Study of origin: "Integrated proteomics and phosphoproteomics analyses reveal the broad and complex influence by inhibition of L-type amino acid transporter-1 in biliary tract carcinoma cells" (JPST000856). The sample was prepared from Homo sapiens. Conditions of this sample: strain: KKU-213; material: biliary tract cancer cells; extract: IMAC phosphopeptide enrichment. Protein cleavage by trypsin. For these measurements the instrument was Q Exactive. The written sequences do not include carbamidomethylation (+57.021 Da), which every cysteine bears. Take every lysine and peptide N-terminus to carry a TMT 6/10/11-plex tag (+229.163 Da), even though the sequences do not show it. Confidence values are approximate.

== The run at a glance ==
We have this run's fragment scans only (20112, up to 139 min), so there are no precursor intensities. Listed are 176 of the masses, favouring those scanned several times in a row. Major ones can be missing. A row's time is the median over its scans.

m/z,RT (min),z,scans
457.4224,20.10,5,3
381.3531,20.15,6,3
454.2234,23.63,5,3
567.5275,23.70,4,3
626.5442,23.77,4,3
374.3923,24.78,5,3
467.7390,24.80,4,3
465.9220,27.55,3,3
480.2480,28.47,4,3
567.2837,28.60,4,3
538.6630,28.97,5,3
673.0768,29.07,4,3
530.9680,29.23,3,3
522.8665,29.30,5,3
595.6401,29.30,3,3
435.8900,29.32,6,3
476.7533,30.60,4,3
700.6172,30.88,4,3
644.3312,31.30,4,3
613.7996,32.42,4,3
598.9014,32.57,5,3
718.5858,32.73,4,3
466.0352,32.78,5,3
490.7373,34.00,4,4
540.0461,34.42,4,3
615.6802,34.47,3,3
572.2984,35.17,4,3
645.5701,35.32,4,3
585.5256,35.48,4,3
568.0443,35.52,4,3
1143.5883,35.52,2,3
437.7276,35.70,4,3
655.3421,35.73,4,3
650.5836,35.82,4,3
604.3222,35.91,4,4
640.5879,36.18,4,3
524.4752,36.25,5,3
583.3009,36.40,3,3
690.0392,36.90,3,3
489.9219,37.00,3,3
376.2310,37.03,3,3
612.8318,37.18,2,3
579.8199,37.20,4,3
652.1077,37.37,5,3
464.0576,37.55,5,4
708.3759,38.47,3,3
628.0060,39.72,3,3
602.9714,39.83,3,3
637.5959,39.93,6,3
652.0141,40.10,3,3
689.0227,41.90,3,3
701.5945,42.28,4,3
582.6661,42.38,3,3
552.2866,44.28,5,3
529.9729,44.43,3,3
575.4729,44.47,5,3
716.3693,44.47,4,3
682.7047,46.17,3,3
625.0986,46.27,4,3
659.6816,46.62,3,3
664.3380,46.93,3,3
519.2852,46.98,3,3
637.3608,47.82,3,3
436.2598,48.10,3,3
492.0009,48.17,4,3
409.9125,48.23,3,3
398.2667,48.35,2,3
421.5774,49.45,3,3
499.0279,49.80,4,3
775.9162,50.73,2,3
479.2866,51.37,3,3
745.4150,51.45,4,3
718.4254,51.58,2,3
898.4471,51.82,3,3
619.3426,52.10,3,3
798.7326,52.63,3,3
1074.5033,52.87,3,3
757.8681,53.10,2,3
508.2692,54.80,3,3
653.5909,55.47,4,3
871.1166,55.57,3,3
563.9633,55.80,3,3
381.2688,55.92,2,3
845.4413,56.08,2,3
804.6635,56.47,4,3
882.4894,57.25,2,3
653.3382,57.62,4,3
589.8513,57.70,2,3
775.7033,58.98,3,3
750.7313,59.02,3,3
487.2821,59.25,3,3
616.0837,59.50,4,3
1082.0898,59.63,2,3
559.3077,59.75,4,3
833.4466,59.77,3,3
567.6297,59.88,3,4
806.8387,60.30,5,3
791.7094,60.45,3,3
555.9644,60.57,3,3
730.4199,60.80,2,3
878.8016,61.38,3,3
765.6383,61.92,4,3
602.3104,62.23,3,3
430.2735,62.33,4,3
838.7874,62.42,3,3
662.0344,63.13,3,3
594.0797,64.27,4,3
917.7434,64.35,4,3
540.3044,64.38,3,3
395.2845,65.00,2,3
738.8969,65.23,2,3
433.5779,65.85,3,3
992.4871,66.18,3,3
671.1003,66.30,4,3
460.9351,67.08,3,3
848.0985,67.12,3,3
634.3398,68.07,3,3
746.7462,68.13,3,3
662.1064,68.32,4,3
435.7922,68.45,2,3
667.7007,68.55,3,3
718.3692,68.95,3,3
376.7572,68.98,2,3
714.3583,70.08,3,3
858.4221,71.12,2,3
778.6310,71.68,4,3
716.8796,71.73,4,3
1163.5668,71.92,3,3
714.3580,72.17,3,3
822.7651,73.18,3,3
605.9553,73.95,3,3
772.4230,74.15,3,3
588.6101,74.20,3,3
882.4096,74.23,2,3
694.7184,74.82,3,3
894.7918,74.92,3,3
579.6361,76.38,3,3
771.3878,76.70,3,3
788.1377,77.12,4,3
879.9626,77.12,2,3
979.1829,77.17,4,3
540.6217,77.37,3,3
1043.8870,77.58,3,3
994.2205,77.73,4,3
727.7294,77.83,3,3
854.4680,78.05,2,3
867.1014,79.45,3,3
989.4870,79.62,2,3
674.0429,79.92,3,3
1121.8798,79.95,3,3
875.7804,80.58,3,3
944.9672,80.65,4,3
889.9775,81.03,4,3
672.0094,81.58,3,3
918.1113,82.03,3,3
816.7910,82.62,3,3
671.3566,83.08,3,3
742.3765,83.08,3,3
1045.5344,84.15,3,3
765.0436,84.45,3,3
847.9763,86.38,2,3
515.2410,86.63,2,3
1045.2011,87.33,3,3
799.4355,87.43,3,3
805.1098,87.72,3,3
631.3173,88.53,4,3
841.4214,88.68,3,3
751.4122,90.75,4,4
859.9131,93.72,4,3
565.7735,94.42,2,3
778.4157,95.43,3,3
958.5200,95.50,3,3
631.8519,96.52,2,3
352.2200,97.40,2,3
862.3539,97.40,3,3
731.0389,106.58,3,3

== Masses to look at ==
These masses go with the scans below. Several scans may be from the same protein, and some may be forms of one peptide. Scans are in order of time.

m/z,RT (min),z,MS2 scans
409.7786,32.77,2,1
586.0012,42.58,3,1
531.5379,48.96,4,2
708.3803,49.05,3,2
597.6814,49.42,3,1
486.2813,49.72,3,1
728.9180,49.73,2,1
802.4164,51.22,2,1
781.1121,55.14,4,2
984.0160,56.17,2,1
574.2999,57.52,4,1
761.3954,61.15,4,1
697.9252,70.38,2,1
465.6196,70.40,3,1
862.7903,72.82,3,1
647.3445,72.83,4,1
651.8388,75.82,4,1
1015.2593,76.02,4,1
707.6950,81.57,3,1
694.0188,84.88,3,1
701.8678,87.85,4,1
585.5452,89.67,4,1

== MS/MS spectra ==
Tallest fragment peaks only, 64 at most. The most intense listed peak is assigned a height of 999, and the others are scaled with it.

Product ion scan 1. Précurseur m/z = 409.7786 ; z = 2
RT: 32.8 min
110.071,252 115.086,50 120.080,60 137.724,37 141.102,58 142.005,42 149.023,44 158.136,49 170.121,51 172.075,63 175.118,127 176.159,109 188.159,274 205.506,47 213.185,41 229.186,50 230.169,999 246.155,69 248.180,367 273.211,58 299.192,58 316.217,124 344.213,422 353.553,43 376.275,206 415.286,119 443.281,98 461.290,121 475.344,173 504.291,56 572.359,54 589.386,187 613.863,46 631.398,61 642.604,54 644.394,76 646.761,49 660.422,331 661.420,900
Best match: no confident match

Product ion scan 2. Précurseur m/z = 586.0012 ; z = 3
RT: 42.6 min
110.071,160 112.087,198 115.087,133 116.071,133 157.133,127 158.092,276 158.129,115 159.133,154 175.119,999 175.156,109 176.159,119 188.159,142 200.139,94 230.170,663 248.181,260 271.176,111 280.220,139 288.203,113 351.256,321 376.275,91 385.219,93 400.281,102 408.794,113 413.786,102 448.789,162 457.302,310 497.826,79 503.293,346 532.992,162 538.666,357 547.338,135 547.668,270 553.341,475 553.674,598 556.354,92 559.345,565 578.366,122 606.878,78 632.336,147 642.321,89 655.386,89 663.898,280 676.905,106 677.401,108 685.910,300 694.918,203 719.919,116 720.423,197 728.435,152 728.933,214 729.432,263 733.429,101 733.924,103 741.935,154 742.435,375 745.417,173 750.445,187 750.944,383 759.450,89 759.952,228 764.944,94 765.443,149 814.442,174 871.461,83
Best match: KRT(ph)SIETNIR (about even); else KRTS(ph)IETNIR (about even)
Positional isomers that this scan does not fully resolve.
Source protein: POU domain, class 2, transcription factor 1 (POU2F1, P14859) (or a close relative)
What each peak is for the first candidate:
mz,ion
175.12,y1
230.17,intact tag
553.67,prec-H3PO4(3+) M+1
553.34,prec-H3PO4(3+)
503.29,y4
457.30,b4-H3PO4(2+)
685.91,b8-H3PO4(2+)
158.09,y1-NH3
112.09,R-NH3 immonium
814.44,y7-H2O
745.42,y6
632.34,y5
578.37,b6-H3PO4(2+)
288.20,y2
271.18,y2-NH3
413.79,b3-H3PO4(2+)
385.22,y3-NH3

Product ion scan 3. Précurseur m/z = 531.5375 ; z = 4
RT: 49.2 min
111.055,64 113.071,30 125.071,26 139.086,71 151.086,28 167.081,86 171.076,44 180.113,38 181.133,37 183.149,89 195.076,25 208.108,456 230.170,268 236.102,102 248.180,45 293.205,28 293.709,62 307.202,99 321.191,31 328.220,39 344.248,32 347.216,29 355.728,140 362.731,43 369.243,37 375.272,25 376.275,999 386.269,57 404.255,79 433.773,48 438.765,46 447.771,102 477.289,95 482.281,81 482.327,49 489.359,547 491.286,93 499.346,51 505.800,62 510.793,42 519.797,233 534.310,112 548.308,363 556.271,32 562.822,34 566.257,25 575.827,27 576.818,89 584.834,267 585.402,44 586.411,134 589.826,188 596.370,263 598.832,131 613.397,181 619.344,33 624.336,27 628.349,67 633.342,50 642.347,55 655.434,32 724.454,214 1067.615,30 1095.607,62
Best match: RINPPSSGGTSSS(ph)PIK (highly likely)
Source protein: POU domain, class 2, transcription factor 1 (POU2F1, P14859)
What each peak is:
mz,ion
376.28,y1
489.36,y2
548.31,b9(2+)
230.17,intact tag
596.37,b3-NH3
519.80,b8(2+)
589.83,b10-H2O(2+)
613.40,b3
355.73,b4(2+)
586.41,y3
598.83,b10(2+)
447.77,b6(2+)
307.20,b3(2+)
491.29,b7(2+)
482.28,b7-H2O(2+)
404.26,b5(2+)
1095.61,b9
293.71,y3(2+)
386.27,b1
642.35,b11(2+)
633.34,b11-H2O(2+)
482.33,b2-NH3
438.77,b6-H2O(2+)
585.40,a3
510.79,b8-H2O(2+)
328.22,y4-H3PO4(2+)
655.43,y4-H3PO4
1067.62,a9
347.22,b4-NH3(2+)

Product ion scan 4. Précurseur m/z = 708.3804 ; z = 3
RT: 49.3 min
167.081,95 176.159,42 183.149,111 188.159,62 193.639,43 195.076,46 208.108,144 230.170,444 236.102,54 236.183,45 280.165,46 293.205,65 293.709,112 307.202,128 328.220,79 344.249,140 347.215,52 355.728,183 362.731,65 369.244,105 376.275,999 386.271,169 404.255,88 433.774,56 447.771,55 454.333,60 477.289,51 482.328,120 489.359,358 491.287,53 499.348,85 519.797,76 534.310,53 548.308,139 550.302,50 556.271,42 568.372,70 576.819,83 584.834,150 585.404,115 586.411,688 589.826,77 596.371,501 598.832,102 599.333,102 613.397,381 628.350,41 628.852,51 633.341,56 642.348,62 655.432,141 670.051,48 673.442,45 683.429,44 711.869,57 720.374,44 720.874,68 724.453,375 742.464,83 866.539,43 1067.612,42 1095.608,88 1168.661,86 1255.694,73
Same neutral mass as scan 3, in a different charge state and at about the same time. The peaks in common include that scan's b9, b9(2+), b10(2+), b11(2+), y1, y2, y3 and y3(2+).
Best match: RINPPSSGGTSSS(ph)PIK (more likely than not); else RINPPSSGGTSS(ph)SPIK (less likely); else RINPPSSGGTS(ph)SSPIK (less likely)
Positional isomers that this scan does not fully resolve.
Source protein: POU domain, class 2, transcription factor 1 (POU2F1, P14859)
What each peak is for the first candidate:
mz,ion
376.28,y1
586.41,y3
596.37,b3-NH3
230.17,intact tag
613.40,b3
489.36,y2
355.73,b4(2+)
386.27,b1
655.43,y4-H3PO4
548.31,b9(2+)
307.20,b3(2+)
482.33,b2-NH3
585.40,a3
293.71,y3(2+)
599.33,b10(2+) M+1
598.83,b10(2+)
404.26,b5(2+)
1095.61,b9
742.46,y5-H3PO4
328.22,y4-H3PO4(2+)
589.83,b10-H2O(2+)
519.80,b8(2+)
720.87,b13-H3PO4(2+) M+1
642.35,b11(2+)
633.34,b11-H2O(2+)
447.77,b6(2+)
491.29,b7(2+)
347.22,b4-NH3(2+)
720.37,b13-H3PO4(2+)
193.64,b1(2+)
1067.61,a9

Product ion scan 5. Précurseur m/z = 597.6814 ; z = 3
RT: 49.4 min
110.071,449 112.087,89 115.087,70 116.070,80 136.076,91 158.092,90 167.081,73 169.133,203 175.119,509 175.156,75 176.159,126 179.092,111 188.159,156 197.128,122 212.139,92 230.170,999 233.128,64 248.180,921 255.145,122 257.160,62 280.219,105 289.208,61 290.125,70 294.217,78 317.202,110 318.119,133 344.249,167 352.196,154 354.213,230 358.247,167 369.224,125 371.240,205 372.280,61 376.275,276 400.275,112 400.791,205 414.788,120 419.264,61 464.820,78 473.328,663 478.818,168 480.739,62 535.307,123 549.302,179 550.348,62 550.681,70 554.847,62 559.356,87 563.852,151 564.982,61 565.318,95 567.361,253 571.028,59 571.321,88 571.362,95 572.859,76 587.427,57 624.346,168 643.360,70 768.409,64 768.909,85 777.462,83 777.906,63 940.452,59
Best match: KQIQTS(ph)PVPVR (highly likely); else KQIQT(ph)SPVPVR (less likely)
Positional isomers that this scan does not fully resolve.
Source protein: Serine/threonine-protein kinase LATS2 (LATS2, Q9NRM7)
What each peak is for the first candidate:
mz,ion
230.17,intact tag
175.12,y1
567.36,y5
354.21,y3-NH3
371.24,y3
478.82,b4(2+)
358.25,b2(2+)
563.85,b6-H3PO4(2+)
414.79,b3(2+)
158.09,y1-NH3
112.09,R-NH3 immonium
294.22,b1(2+)
257.16,y2-NH3
587.43,b1

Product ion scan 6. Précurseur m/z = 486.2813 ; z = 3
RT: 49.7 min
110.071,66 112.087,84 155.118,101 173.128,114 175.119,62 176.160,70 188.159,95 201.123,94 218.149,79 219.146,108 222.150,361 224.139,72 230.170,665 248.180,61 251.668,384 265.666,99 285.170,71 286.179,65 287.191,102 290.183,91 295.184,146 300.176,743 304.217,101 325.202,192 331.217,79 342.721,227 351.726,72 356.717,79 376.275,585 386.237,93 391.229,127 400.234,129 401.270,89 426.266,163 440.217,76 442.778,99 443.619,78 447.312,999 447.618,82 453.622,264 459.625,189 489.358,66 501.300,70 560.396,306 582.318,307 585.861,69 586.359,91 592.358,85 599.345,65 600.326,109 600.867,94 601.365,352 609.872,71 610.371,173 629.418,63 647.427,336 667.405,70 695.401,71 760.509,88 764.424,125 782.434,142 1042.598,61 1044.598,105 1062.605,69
Best match: GRSS(ph)LSLAK (highly likely); else GRS(ph)SLSLAK (less likely)
Positional isomers that this scan does not fully resolve.
Source protein: Rho guanine nucleotide exchange factor 2 (ARHGEF2, Q92974)
What each peak is for the first candidate:
mz,ion
447.31,y2
300.18,b4-H3PO4(2+)
230.17,intact tag
376.28,y1
222.15,b2(2+)
647.43,y4
560.40,y3
453.62,prec-H3PO4(3+)
426.27,b2-NH3
400.23,b6-H3PO4(2+)
173.13,LS-CO internal
287.19,b1
265.67,b3(2+)
201.12,LS internal
760.51,y5
112.09,R-NH3 immonium
356.72,b5-H3PO4(2+)
440.22,b6-H2O(2+)
599.35,b4-H3PO4
629.42,y4-H2O

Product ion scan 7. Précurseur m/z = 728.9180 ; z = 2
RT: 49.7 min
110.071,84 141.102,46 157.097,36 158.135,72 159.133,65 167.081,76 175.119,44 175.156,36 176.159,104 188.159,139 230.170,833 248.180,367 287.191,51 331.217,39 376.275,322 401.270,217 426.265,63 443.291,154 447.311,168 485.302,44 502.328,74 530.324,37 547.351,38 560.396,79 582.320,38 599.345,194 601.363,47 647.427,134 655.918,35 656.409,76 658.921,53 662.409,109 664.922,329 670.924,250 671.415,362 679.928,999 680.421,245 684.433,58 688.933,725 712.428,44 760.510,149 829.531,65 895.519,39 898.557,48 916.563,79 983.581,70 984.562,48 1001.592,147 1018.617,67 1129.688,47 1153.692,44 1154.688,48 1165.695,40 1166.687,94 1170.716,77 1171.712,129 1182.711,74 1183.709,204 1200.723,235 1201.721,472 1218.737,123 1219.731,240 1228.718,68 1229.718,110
Same neutral mass as scan 6, in a different charge state and at about the same time. The peaks in common include that scan's b1, y1, y2, y3, y4 and y5.
Best match: GRSS(ph)LSLAK (almost certain)
Source protein: Rho guanine nucleotide exchange factor 2 (ARHGEF2, Q92974)
What each peak is:
mz,ion
679.93,prec-H3PO4(2+)
230.17,intact tag
376.28,y1
599.35,b4-H3PO4
447.31,y2
443.29,b2
760.51,y5
647.43,y4
560.40,y3
916.56,y7-H3PO4
502.33,a3
983.58,b8-H3PO4
829.53,y6-H3PO4
426.27,b2-NH3
287.19,b1
712.43,b5-H3PO4
530.32,b3

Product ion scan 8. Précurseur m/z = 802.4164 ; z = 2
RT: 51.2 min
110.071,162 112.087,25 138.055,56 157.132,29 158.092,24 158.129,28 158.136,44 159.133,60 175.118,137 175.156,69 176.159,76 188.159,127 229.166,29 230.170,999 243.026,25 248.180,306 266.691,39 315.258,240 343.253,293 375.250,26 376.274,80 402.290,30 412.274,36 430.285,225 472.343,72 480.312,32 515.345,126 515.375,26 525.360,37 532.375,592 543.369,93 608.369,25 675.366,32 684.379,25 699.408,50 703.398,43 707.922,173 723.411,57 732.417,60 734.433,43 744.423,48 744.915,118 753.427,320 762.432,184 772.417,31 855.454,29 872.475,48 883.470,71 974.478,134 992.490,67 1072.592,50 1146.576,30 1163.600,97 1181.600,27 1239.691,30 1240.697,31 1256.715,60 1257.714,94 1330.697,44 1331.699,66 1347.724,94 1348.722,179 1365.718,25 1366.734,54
Best match: ISICS(ph)SDKR (almost certain)
Source protein: Histone deacetylase 1 (HDAC1, Q13547)
What each peak is:
mz,ion
230.17,intact tag
532.38,y2
753.43,prec-H3PO4(2+)
343.25,b1
315.26,a1
430.29,b2
175.12,y1
974.48,b7-H3PO4
515.35,y2-NH3
1163.60,y8-H3PO4
543.37,b3
703.40,b4
734.43,y4
525.36,b3-H2O
412.27,b2-H2O
772.42,b5-H3PO4
402.29,a2
515.38,a3
112.09,R-NH3 immonium
158.09,y1-NH3

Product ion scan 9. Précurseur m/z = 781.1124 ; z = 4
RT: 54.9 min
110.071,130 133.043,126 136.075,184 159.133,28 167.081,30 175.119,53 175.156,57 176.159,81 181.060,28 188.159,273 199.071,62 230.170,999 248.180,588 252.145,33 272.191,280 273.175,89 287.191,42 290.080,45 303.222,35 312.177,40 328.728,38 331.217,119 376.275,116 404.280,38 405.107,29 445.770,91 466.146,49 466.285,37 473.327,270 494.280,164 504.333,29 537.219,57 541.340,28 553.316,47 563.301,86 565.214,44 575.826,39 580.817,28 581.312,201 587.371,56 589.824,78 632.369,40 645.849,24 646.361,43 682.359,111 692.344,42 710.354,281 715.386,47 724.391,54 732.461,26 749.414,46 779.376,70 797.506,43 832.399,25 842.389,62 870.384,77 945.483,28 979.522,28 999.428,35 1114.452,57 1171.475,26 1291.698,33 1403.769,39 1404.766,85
Best match: no confident match

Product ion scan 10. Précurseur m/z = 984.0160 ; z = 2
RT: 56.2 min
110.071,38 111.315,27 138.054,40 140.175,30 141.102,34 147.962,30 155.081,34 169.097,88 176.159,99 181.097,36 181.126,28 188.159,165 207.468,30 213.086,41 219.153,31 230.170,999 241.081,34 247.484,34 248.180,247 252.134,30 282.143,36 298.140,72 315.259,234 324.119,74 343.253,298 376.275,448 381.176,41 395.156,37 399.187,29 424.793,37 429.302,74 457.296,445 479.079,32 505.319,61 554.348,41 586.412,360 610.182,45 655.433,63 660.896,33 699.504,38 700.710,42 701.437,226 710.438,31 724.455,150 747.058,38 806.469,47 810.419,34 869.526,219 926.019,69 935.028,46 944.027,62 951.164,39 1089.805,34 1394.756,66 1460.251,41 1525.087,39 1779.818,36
Compared with scan 3, the neutral mass is about 156.10 Da lighter. Shared peaks include that scan's y1 and y3. Moved by the same mass: scan 3's b3 to 457.30 (b2 here).
Best match: INPPSSGGTSSS(ph)PIK (more likely than not)
Source protein: POU domain, class 2, transcription factor 1 (POU2F1, P14859), if the peptide is right
What each peak is:
mz,ion
230.17,intact tag
376.28,y1
457.30,b2
586.41,y3
343.25,b1
315.26,a1
429.30,a2
655.43,y4-H3PO4
935.03,prec-H3PO4(2+)
554.35,b3
282.14,PPS internal

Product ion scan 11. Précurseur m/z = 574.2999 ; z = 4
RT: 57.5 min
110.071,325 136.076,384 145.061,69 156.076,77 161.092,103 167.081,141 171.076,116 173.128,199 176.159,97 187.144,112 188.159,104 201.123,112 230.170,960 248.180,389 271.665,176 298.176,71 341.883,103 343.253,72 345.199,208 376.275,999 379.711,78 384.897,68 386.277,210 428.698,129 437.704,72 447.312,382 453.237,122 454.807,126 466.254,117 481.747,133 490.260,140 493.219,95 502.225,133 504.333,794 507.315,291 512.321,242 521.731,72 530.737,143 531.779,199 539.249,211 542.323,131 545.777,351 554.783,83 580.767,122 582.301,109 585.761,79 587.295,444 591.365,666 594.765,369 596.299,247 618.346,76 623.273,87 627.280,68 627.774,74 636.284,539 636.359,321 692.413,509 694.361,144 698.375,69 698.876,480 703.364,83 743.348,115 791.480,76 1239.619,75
Best match: RSS(ph)FSEGQTLTVTSGAK (more likely than not); else RS(ph)SFSEGQTLTVTSGAK (less likely)
Positional isomers that this scan does not fully resolve.
Source protein: Run domain Beclin-1-interacting and cysteine-rich domain-containing protein (RUBCN, Q92622)
What each peak is for the first candidate:
mz,ion
376.28,y1
230.17,intact tag
504.33,y3
591.37,y4
636.28,b9-H2O(2+)
692.41,y5
447.31,y2
594.77,b8(2+)
545.78,b8-H3PO4(2+)
596.30,b9-H3PO4(2+)
345.20,b4-H3PO4(2+)
173.13,TV-CO internal
271.67,b3-H3PO4(2+)
530.74,b7(2+)
502.23,b6(2+)
481.75,b7-H3PO4(2+)
542.32,b3-H3PO4
428.70,b5-H2O(2+)
453.24,b6-H3PO4(2+)
743.35,b11-H2O(2+)
201.12,TV internal
493.22,b6-H2O(2+)
623.27,b3-NH3
703.36,b11-H3PO4(2+)
585.76,b8-H2O(2+)
791.48,y6
437.70,b5(2+)
521.73,b7-H2O(2+)
145.06,SG internal

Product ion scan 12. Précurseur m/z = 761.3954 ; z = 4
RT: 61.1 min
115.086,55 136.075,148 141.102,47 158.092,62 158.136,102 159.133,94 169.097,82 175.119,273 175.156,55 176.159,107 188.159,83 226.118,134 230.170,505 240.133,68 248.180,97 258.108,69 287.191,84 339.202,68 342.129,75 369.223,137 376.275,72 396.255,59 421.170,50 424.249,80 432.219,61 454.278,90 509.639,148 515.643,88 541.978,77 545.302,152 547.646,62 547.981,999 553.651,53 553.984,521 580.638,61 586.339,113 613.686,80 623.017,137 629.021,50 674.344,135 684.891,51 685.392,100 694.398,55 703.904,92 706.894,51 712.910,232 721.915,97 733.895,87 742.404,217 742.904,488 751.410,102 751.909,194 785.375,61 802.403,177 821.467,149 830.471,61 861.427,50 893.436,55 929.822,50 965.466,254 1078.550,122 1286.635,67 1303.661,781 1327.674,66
Best match: GHKGS(ph)FKDDPQLYQEIQER (almost certain)
Source protein: Rho guanine nucleotide exchange factor 16 (ARHGEF16, Q5VV41)
What each peak is:
mz,ion
1303.66,y10
230.17,intact tag
175.12,y1
965.47,y7
802.40,y6
545.30,y4
821.47,b9-H3PO4(2+)
136.08,Y immonium
674.34,y5
1078.55,y8
454.28,b5-H3PO4(2+)
287.19,b1
424.25,b2
339.20,PQL internal
1286.64,y10-NH3
158.09,y1-NH3
432.22,y3
785.38,y6-NH3
580.64,b9(3+)
396.26,a2
421.17,YQE internal

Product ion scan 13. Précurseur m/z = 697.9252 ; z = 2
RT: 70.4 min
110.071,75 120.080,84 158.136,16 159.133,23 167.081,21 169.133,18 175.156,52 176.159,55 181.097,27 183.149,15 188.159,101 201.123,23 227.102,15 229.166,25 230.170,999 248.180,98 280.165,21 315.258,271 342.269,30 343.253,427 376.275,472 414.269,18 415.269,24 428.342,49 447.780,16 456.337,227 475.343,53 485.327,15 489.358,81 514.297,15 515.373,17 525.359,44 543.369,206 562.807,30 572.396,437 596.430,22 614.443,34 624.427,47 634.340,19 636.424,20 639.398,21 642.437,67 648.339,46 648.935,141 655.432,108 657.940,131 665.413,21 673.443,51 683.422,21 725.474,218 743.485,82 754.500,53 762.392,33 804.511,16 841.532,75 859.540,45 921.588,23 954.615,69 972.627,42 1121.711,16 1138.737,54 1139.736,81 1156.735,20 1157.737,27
Best match: IISVT(ph)PVK (almost certain)
Source protein: Sister chromatid cohesion protein PDS5 homolog A (PDS5A, Q29RF7)
What each peak is:
mz,ion
230.17,intact tag
376.28,y1
572.40,y3
343.25,b1
315.26,a1
456.34,b2
725.47,b5-H3PO4
543.37,b3
648.94,prec-H3PO4(2+)
655.43,y4-H3PO4
841.53,y6-H3PO4
954.62,y7-H3PO4
642.44,b4
754.50,y5-H3PO4
475.34,y2
428.34,a2
624.43,b4-H2O
525.36,b3-H2O
614.44,a4
201.12,IS internal
921.59,b7-H3PO4
515.37,a3

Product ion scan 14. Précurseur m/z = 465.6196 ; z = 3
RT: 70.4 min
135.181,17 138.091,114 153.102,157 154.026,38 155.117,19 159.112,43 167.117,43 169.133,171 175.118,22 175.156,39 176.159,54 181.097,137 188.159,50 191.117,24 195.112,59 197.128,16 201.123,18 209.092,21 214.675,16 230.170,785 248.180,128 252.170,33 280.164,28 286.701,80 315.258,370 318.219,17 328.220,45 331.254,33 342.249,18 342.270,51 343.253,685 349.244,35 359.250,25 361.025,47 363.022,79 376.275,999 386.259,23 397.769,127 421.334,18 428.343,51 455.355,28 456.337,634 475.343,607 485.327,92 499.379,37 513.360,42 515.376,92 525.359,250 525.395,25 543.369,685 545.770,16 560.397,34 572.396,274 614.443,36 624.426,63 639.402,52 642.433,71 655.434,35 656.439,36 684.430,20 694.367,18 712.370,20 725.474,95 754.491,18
Same neutral mass as scan 13, at another charge and at about the same time. Shared peaks include scan 13's b1, b2, b3, b4, y1, y2 and y3.
Best match: IISVT(ph)PVK (almost certain)
Source protein: Sister chromatid cohesion protein PDS5 homolog A (PDS5A, Q29RF7)
What each peak is:
mz,ion
376.28,y1
230.17,intact tag
543.37,b3
343.25,b1
456.34,b2
475.34,y2
315.26,a1
572.40,y3
525.36,b3-H2O
169.13,PV-CO internal
725.47,b5-H3PO4
515.38,a3
286.70,y3(2+)
642.43,b4
624.43,b4-H2O
428.34,a2
328.22,y4-H3PO4(2+)
614.44,a4
655.43,y4-H3PO4
359.25,y1-NH3
201.12,IS internal
197.13,PV internal

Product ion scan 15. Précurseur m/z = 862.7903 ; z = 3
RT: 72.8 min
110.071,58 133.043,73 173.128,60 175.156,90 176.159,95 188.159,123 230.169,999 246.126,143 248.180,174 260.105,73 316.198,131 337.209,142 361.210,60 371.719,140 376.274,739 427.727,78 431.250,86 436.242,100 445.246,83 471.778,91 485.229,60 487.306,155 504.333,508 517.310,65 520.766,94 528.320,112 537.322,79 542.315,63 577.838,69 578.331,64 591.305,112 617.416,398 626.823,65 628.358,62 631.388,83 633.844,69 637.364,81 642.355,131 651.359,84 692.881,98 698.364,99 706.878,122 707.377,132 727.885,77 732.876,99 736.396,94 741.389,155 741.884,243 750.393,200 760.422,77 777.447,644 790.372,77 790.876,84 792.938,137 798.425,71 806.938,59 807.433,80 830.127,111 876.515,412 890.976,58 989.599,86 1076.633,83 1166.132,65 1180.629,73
Best match: MRRS(ph)EVLAEESIVCLQK (almost certain)
Source protein: Protein regulator of cytokinesis 1 (PRC1, O43663)
What each peak is:
mz,ion
230.17,intact tag
376.27,y1
777.45,y4
504.33,y2
876.52,y5
617.42,y3
750.39,b11-H3PO4(2+)
487.31,y2-NH3
337.21,b3(2+)
371.72,b4-H3PO4(2+)
707.38,b10-H3PO4(2+) M+1
642.36,b9-H3PO4(2+)
706.88,b10-H3PO4(2+)
591.31,b7(2+)
830.13,prec-H3PO4(3+)
436.24,b5-H3PO4(2+)
989.60,y6
790.88,b11-NH3(2+)
1076.63,y7
807.43,b12-H3PO4(2+) M+1
790.37,b11-H2O(2+)
760.42,y4-NH3
133.04,C(cam) immonium
260.11,VC internal
577.84,b8-H3PO4(2+)
517.31,b2
626.82,b8(2+)
542.32,b7-H3PO4(2+)
361.21,b1
485.23,b5(2+)
806.94,b12-H3PO4(2+)

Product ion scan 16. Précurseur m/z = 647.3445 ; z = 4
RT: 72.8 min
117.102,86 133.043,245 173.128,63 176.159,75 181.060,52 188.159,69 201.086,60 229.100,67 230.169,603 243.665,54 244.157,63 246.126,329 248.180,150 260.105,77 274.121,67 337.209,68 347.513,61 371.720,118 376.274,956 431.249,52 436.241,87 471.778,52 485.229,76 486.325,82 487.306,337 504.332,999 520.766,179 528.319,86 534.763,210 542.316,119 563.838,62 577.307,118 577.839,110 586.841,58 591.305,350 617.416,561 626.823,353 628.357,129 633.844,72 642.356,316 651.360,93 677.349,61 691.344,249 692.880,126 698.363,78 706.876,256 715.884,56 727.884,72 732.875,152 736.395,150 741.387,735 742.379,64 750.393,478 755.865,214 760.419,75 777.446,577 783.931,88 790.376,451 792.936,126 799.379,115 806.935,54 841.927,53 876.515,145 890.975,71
Same neutral mass as scan 15, in a different charge state and at about the same time. Recurring here: that scan's b5(2+), b7(2+), b8(2+), y1, y2, y3, y4 and y5.
Best match: MRRS(ph)EVLAEESIVCLQK (almost certain)
Source protein: Protein regulator of cytokinesis 1 (PRC1, O43663)
What each peak is:
mz,ion
504.33,y2
376.27,y1
230.17,intact tag
777.45,y4
617.42,y3
750.39,b11-H3PO4(2+)
790.38,b11-H2O(2+)
626.82,b8(2+)
591.31,b7(2+)
487.31,y2-NH3
246.13,CL-CO internal
642.36,b9-H3PO4(2+)
706.88,b10-H3PO4(2+)
691.34,b9(2+)
133.04,C(cam) immonium
755.87,b10(2+)
534.76,b6(2+)
876.52,y5
542.32,b7-H3PO4(2+)
371.72,b4-H3PO4(2+)
799.38,b11(2+)
577.84,b8-H3PO4(2+)
436.24,b5-H3PO4(2+)
486.33,y2-H2O
260.11,VC internal
485.23,b5(2+)
760.42,y4-NH3
337.21,b3(2+)
274.12,CL internal
244.16,y2-NH3(2+)
201.09,AE internal
806.94,b12-H3PO4(2+)

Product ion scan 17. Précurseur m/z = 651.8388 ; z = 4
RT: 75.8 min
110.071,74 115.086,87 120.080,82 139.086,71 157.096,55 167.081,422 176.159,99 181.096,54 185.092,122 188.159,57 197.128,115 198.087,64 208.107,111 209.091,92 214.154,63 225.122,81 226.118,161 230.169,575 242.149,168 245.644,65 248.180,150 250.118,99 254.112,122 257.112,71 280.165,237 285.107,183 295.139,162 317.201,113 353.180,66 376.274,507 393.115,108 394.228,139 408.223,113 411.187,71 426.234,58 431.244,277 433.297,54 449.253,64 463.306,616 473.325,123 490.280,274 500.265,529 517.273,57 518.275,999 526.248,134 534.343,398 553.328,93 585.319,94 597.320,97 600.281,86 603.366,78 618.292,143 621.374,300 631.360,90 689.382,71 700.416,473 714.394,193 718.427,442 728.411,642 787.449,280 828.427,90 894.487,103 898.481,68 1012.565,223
Best match: none found

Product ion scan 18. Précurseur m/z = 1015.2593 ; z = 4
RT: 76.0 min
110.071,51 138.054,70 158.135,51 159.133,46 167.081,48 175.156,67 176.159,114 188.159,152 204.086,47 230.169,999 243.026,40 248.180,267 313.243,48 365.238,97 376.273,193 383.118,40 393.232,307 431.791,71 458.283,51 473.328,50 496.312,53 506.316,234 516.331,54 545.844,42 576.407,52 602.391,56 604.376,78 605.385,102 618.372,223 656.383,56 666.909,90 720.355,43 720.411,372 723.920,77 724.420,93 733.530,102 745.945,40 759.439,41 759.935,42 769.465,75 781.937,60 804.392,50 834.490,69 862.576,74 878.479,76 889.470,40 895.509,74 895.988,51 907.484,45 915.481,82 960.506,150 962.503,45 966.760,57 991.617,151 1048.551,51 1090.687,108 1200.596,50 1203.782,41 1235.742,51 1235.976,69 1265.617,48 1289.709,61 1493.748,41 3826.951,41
Best match: YLVDGTKPNAGSEEIS(ph)S(ph)EDDELVEEKK (almost certain)
Source protein: Protein AATF (AATF, Q9NY61)
What each peak is:
mz,ion
230.17,intact tag
720.41,b4
393.23,b1
506.32,b2
618.37,b7(2+)
376.27,y1
991.62,y4
960.51,b14(2+)
1090.69,y5
605.39,b3
733.53,y2
365.24,a1
724.42,y8(2+)
723.92,b9(2+)
878.48,b6
862.58,y3
431.79,y3(2+)
781.94,y9(2+)
602.39,y6(2+)
516.33,GTK internal
496.31,y4(2+)
895.99,b13(2+)
1235.74,b7
545.84,y5(2+)
759.94,b10(2+) M+1
759.44,b10(2+)

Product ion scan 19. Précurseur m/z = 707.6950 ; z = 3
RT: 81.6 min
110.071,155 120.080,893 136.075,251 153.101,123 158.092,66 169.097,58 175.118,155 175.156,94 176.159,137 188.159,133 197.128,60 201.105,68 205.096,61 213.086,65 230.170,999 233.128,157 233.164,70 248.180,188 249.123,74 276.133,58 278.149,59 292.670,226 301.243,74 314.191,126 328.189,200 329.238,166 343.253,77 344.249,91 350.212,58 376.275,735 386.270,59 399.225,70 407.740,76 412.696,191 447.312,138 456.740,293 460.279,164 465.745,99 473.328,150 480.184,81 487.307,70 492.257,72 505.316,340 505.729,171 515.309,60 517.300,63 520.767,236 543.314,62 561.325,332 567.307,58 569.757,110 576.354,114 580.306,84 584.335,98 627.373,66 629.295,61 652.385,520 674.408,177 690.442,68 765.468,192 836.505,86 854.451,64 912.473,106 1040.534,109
Best match: RES(ph)AAADAGFALFEK (almost certain)
Source protein: RNA-binding protein 5 (RBM5, P52756)
What each peak is:
mz,ion
230.17,intact tag
120.08,F immonium
376.28,y1
652.39,y3
505.32,y2
456.74,b7-H3PO4(2+)
520.77,b9-H3PO4(2+)
292.67,b3-H3PO4(2+)
328.19,b4-H3PO4(2+)
765.47,y4
412.70,b5(2+)
505.73,b7(2+)
569.76,b9(2+)
1040.53,b9-H3PO4
912.47,b7-H3PO4
584.34,b3-H3PO4
836.51,y5
492.26,b8-H3PO4(2+)
487.31,y2-H2O
399.23,b6-H3PO4(2+)
205.10,GF internal
515.31,b2
386.27,b1
276.13,AGF internal

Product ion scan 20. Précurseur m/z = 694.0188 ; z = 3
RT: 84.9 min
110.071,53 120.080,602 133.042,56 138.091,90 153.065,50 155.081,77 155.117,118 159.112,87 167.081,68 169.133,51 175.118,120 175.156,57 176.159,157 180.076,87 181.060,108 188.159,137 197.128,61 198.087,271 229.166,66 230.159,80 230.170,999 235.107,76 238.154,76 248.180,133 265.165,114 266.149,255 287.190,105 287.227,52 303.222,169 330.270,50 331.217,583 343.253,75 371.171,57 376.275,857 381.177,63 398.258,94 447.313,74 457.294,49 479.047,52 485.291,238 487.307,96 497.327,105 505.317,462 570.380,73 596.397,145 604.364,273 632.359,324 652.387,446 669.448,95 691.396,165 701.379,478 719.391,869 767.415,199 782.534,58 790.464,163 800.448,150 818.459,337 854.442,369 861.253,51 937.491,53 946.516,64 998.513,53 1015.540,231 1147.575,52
Best match: TPGFSVQS(ph)ISDFEK (almost certain)
Source protein: Protein AATF (AATF, Q9NY61)
What each peak is:
mz,ion
230.17,intact tag
719.39,b5
376.28,y1
120.08,F immonium
331.22,b1
701.38,b5-H2O
505.32,y2
652.39,y3
854.44,y5
818.46,b6
632.36,b4
604.36,a4
485.29,b3
1015.54,b8-H3PO4
767.42,y4
303.22,a1
691.40,a5
790.46,a6
800.45,b6-H2O
487.31,y2-H2O
155.08,PG internal
235.11,FS internal
946.52,b7
457.29,a3

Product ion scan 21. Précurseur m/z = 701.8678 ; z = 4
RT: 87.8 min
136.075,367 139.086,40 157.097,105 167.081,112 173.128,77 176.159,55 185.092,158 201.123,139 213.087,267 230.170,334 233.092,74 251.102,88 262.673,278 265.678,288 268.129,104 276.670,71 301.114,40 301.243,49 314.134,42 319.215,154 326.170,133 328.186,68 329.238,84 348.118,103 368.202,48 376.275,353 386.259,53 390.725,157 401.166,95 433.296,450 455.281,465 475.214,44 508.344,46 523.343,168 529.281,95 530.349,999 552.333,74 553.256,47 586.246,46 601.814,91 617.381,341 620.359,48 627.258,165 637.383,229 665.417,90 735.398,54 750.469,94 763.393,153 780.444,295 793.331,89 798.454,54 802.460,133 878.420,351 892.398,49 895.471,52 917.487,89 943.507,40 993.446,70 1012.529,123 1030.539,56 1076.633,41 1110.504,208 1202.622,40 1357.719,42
Best match: unknown

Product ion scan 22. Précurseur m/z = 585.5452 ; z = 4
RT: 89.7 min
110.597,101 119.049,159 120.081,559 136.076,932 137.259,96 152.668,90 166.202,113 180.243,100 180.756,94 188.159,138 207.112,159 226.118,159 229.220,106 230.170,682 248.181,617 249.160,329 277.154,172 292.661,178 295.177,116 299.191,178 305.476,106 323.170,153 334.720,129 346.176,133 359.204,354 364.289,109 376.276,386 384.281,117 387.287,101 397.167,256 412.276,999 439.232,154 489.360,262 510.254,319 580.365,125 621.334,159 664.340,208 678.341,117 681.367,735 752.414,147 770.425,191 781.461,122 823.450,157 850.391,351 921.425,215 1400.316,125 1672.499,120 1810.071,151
Best match: S(ph)LPAGDALYLSFNPPQPSR (highly likely)
Source protein: Rho guanine nucleotide exchange factor 2 (ARHGEF2, Q92974)
What each peak is:
mz,ion
412.28,b2-H3PO4
136.08,Y immonium
681.37,y6
230.17,intact tag
120.08,F immonium
359.20,y3
850.39,b6
249.16,LY-CO internal
510.25,b2
397.17,b1
921.43,b7
664.34,y6-NH3
292.66,y5(2+)
277.15,LY internal
226.12,PQ internal
823.45,b7-H3PO4
323.17,PPQ internal
752.41,b6-H3PO4
580.37,b4-H3PO4
678.34,b4

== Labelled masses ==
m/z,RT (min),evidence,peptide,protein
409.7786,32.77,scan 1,unlabelled,-
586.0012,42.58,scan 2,KRT(ph)SIETNIR (site uncertain),POU2F1 (or a close relative)
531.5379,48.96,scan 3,RINPPSSGGTSSS(ph)PIK,POU2F1
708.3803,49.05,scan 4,RINPPSSGGTSSS(ph)PIK (site uncertain),POU2F1
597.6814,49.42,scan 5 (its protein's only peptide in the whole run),KQIQTS(ph)PVPVR (site uncertain),LATS2 (rests on one peptide)
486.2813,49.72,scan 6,GRSS(ph)LSLAK (site uncertain),ARHGEF2
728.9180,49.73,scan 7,GRSS(ph)LSLAK,ARHGEF2
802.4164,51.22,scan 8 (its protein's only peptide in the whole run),ISICS(ph)SDKR,HDAC1 (rests on one peptide)
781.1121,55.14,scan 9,unlabelled,-
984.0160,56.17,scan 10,INPPSSGGTSSS(ph)PIK (uncertain),"POU2F1, if the peptide is right"
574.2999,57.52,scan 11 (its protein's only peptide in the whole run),RSS(ph)FSEGQTLTVTSGAK (site uncertain),RUBCN (rests on one peptide)
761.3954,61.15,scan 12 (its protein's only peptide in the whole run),GHKGS(ph)FKDDPQLYQEIQER,ARHGEF16 (rests on one peptide)
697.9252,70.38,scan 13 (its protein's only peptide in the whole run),IISVT(ph)PVK,PDS5A (rests on one peptide)
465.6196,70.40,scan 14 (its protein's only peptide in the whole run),IISVT(ph)PVK,PDS5A (rests on one peptide)
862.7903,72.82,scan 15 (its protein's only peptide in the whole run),MRRS(ph)EVLAEESIVCLQK,PRC1 (rests on one peptide)
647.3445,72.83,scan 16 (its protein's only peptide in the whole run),MRRS(ph)EVLAEESIVCLQK,PRC1 (rests on one peptide)
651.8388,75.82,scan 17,unlabelled,-
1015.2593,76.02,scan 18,YLVDGTKPNAGSEEIS(ph)S(ph)EDDELVEEKK,AATF
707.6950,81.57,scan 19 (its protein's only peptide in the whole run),RES(ph)AAADAGFALFEK,RBM5 (rests on one peptide)
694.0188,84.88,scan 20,TPGFSVQS(ph)ISDFEK,AATF
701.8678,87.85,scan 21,unlabelled,-
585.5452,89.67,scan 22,S(ph)LPAGDALYLSFNPPQPSR,ARHGEF2

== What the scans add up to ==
- Scans 2, 3 and 4: 2 peptides of POU domain, class 2, transcription factor 1 (POU2F1, P14859). These scans cover residues 382-391 and 436-451 of its 743 residues. 1 of the peptides could also come from a close relative. Scan 10 may belong here too.
- Scans 6, 7 and 22: 2 peptides of Rho guanine nucleotide exchange factor 2 (ARHGEF2, Q92974). These scans cover residues 140-148 and 886-904 of its 986 residues.
- Scans 18 and 20: 2 peptides of Protein AATF (AATF, Q9NY61). These scans cover residues 146-159 and 305-331 of its 560 residues.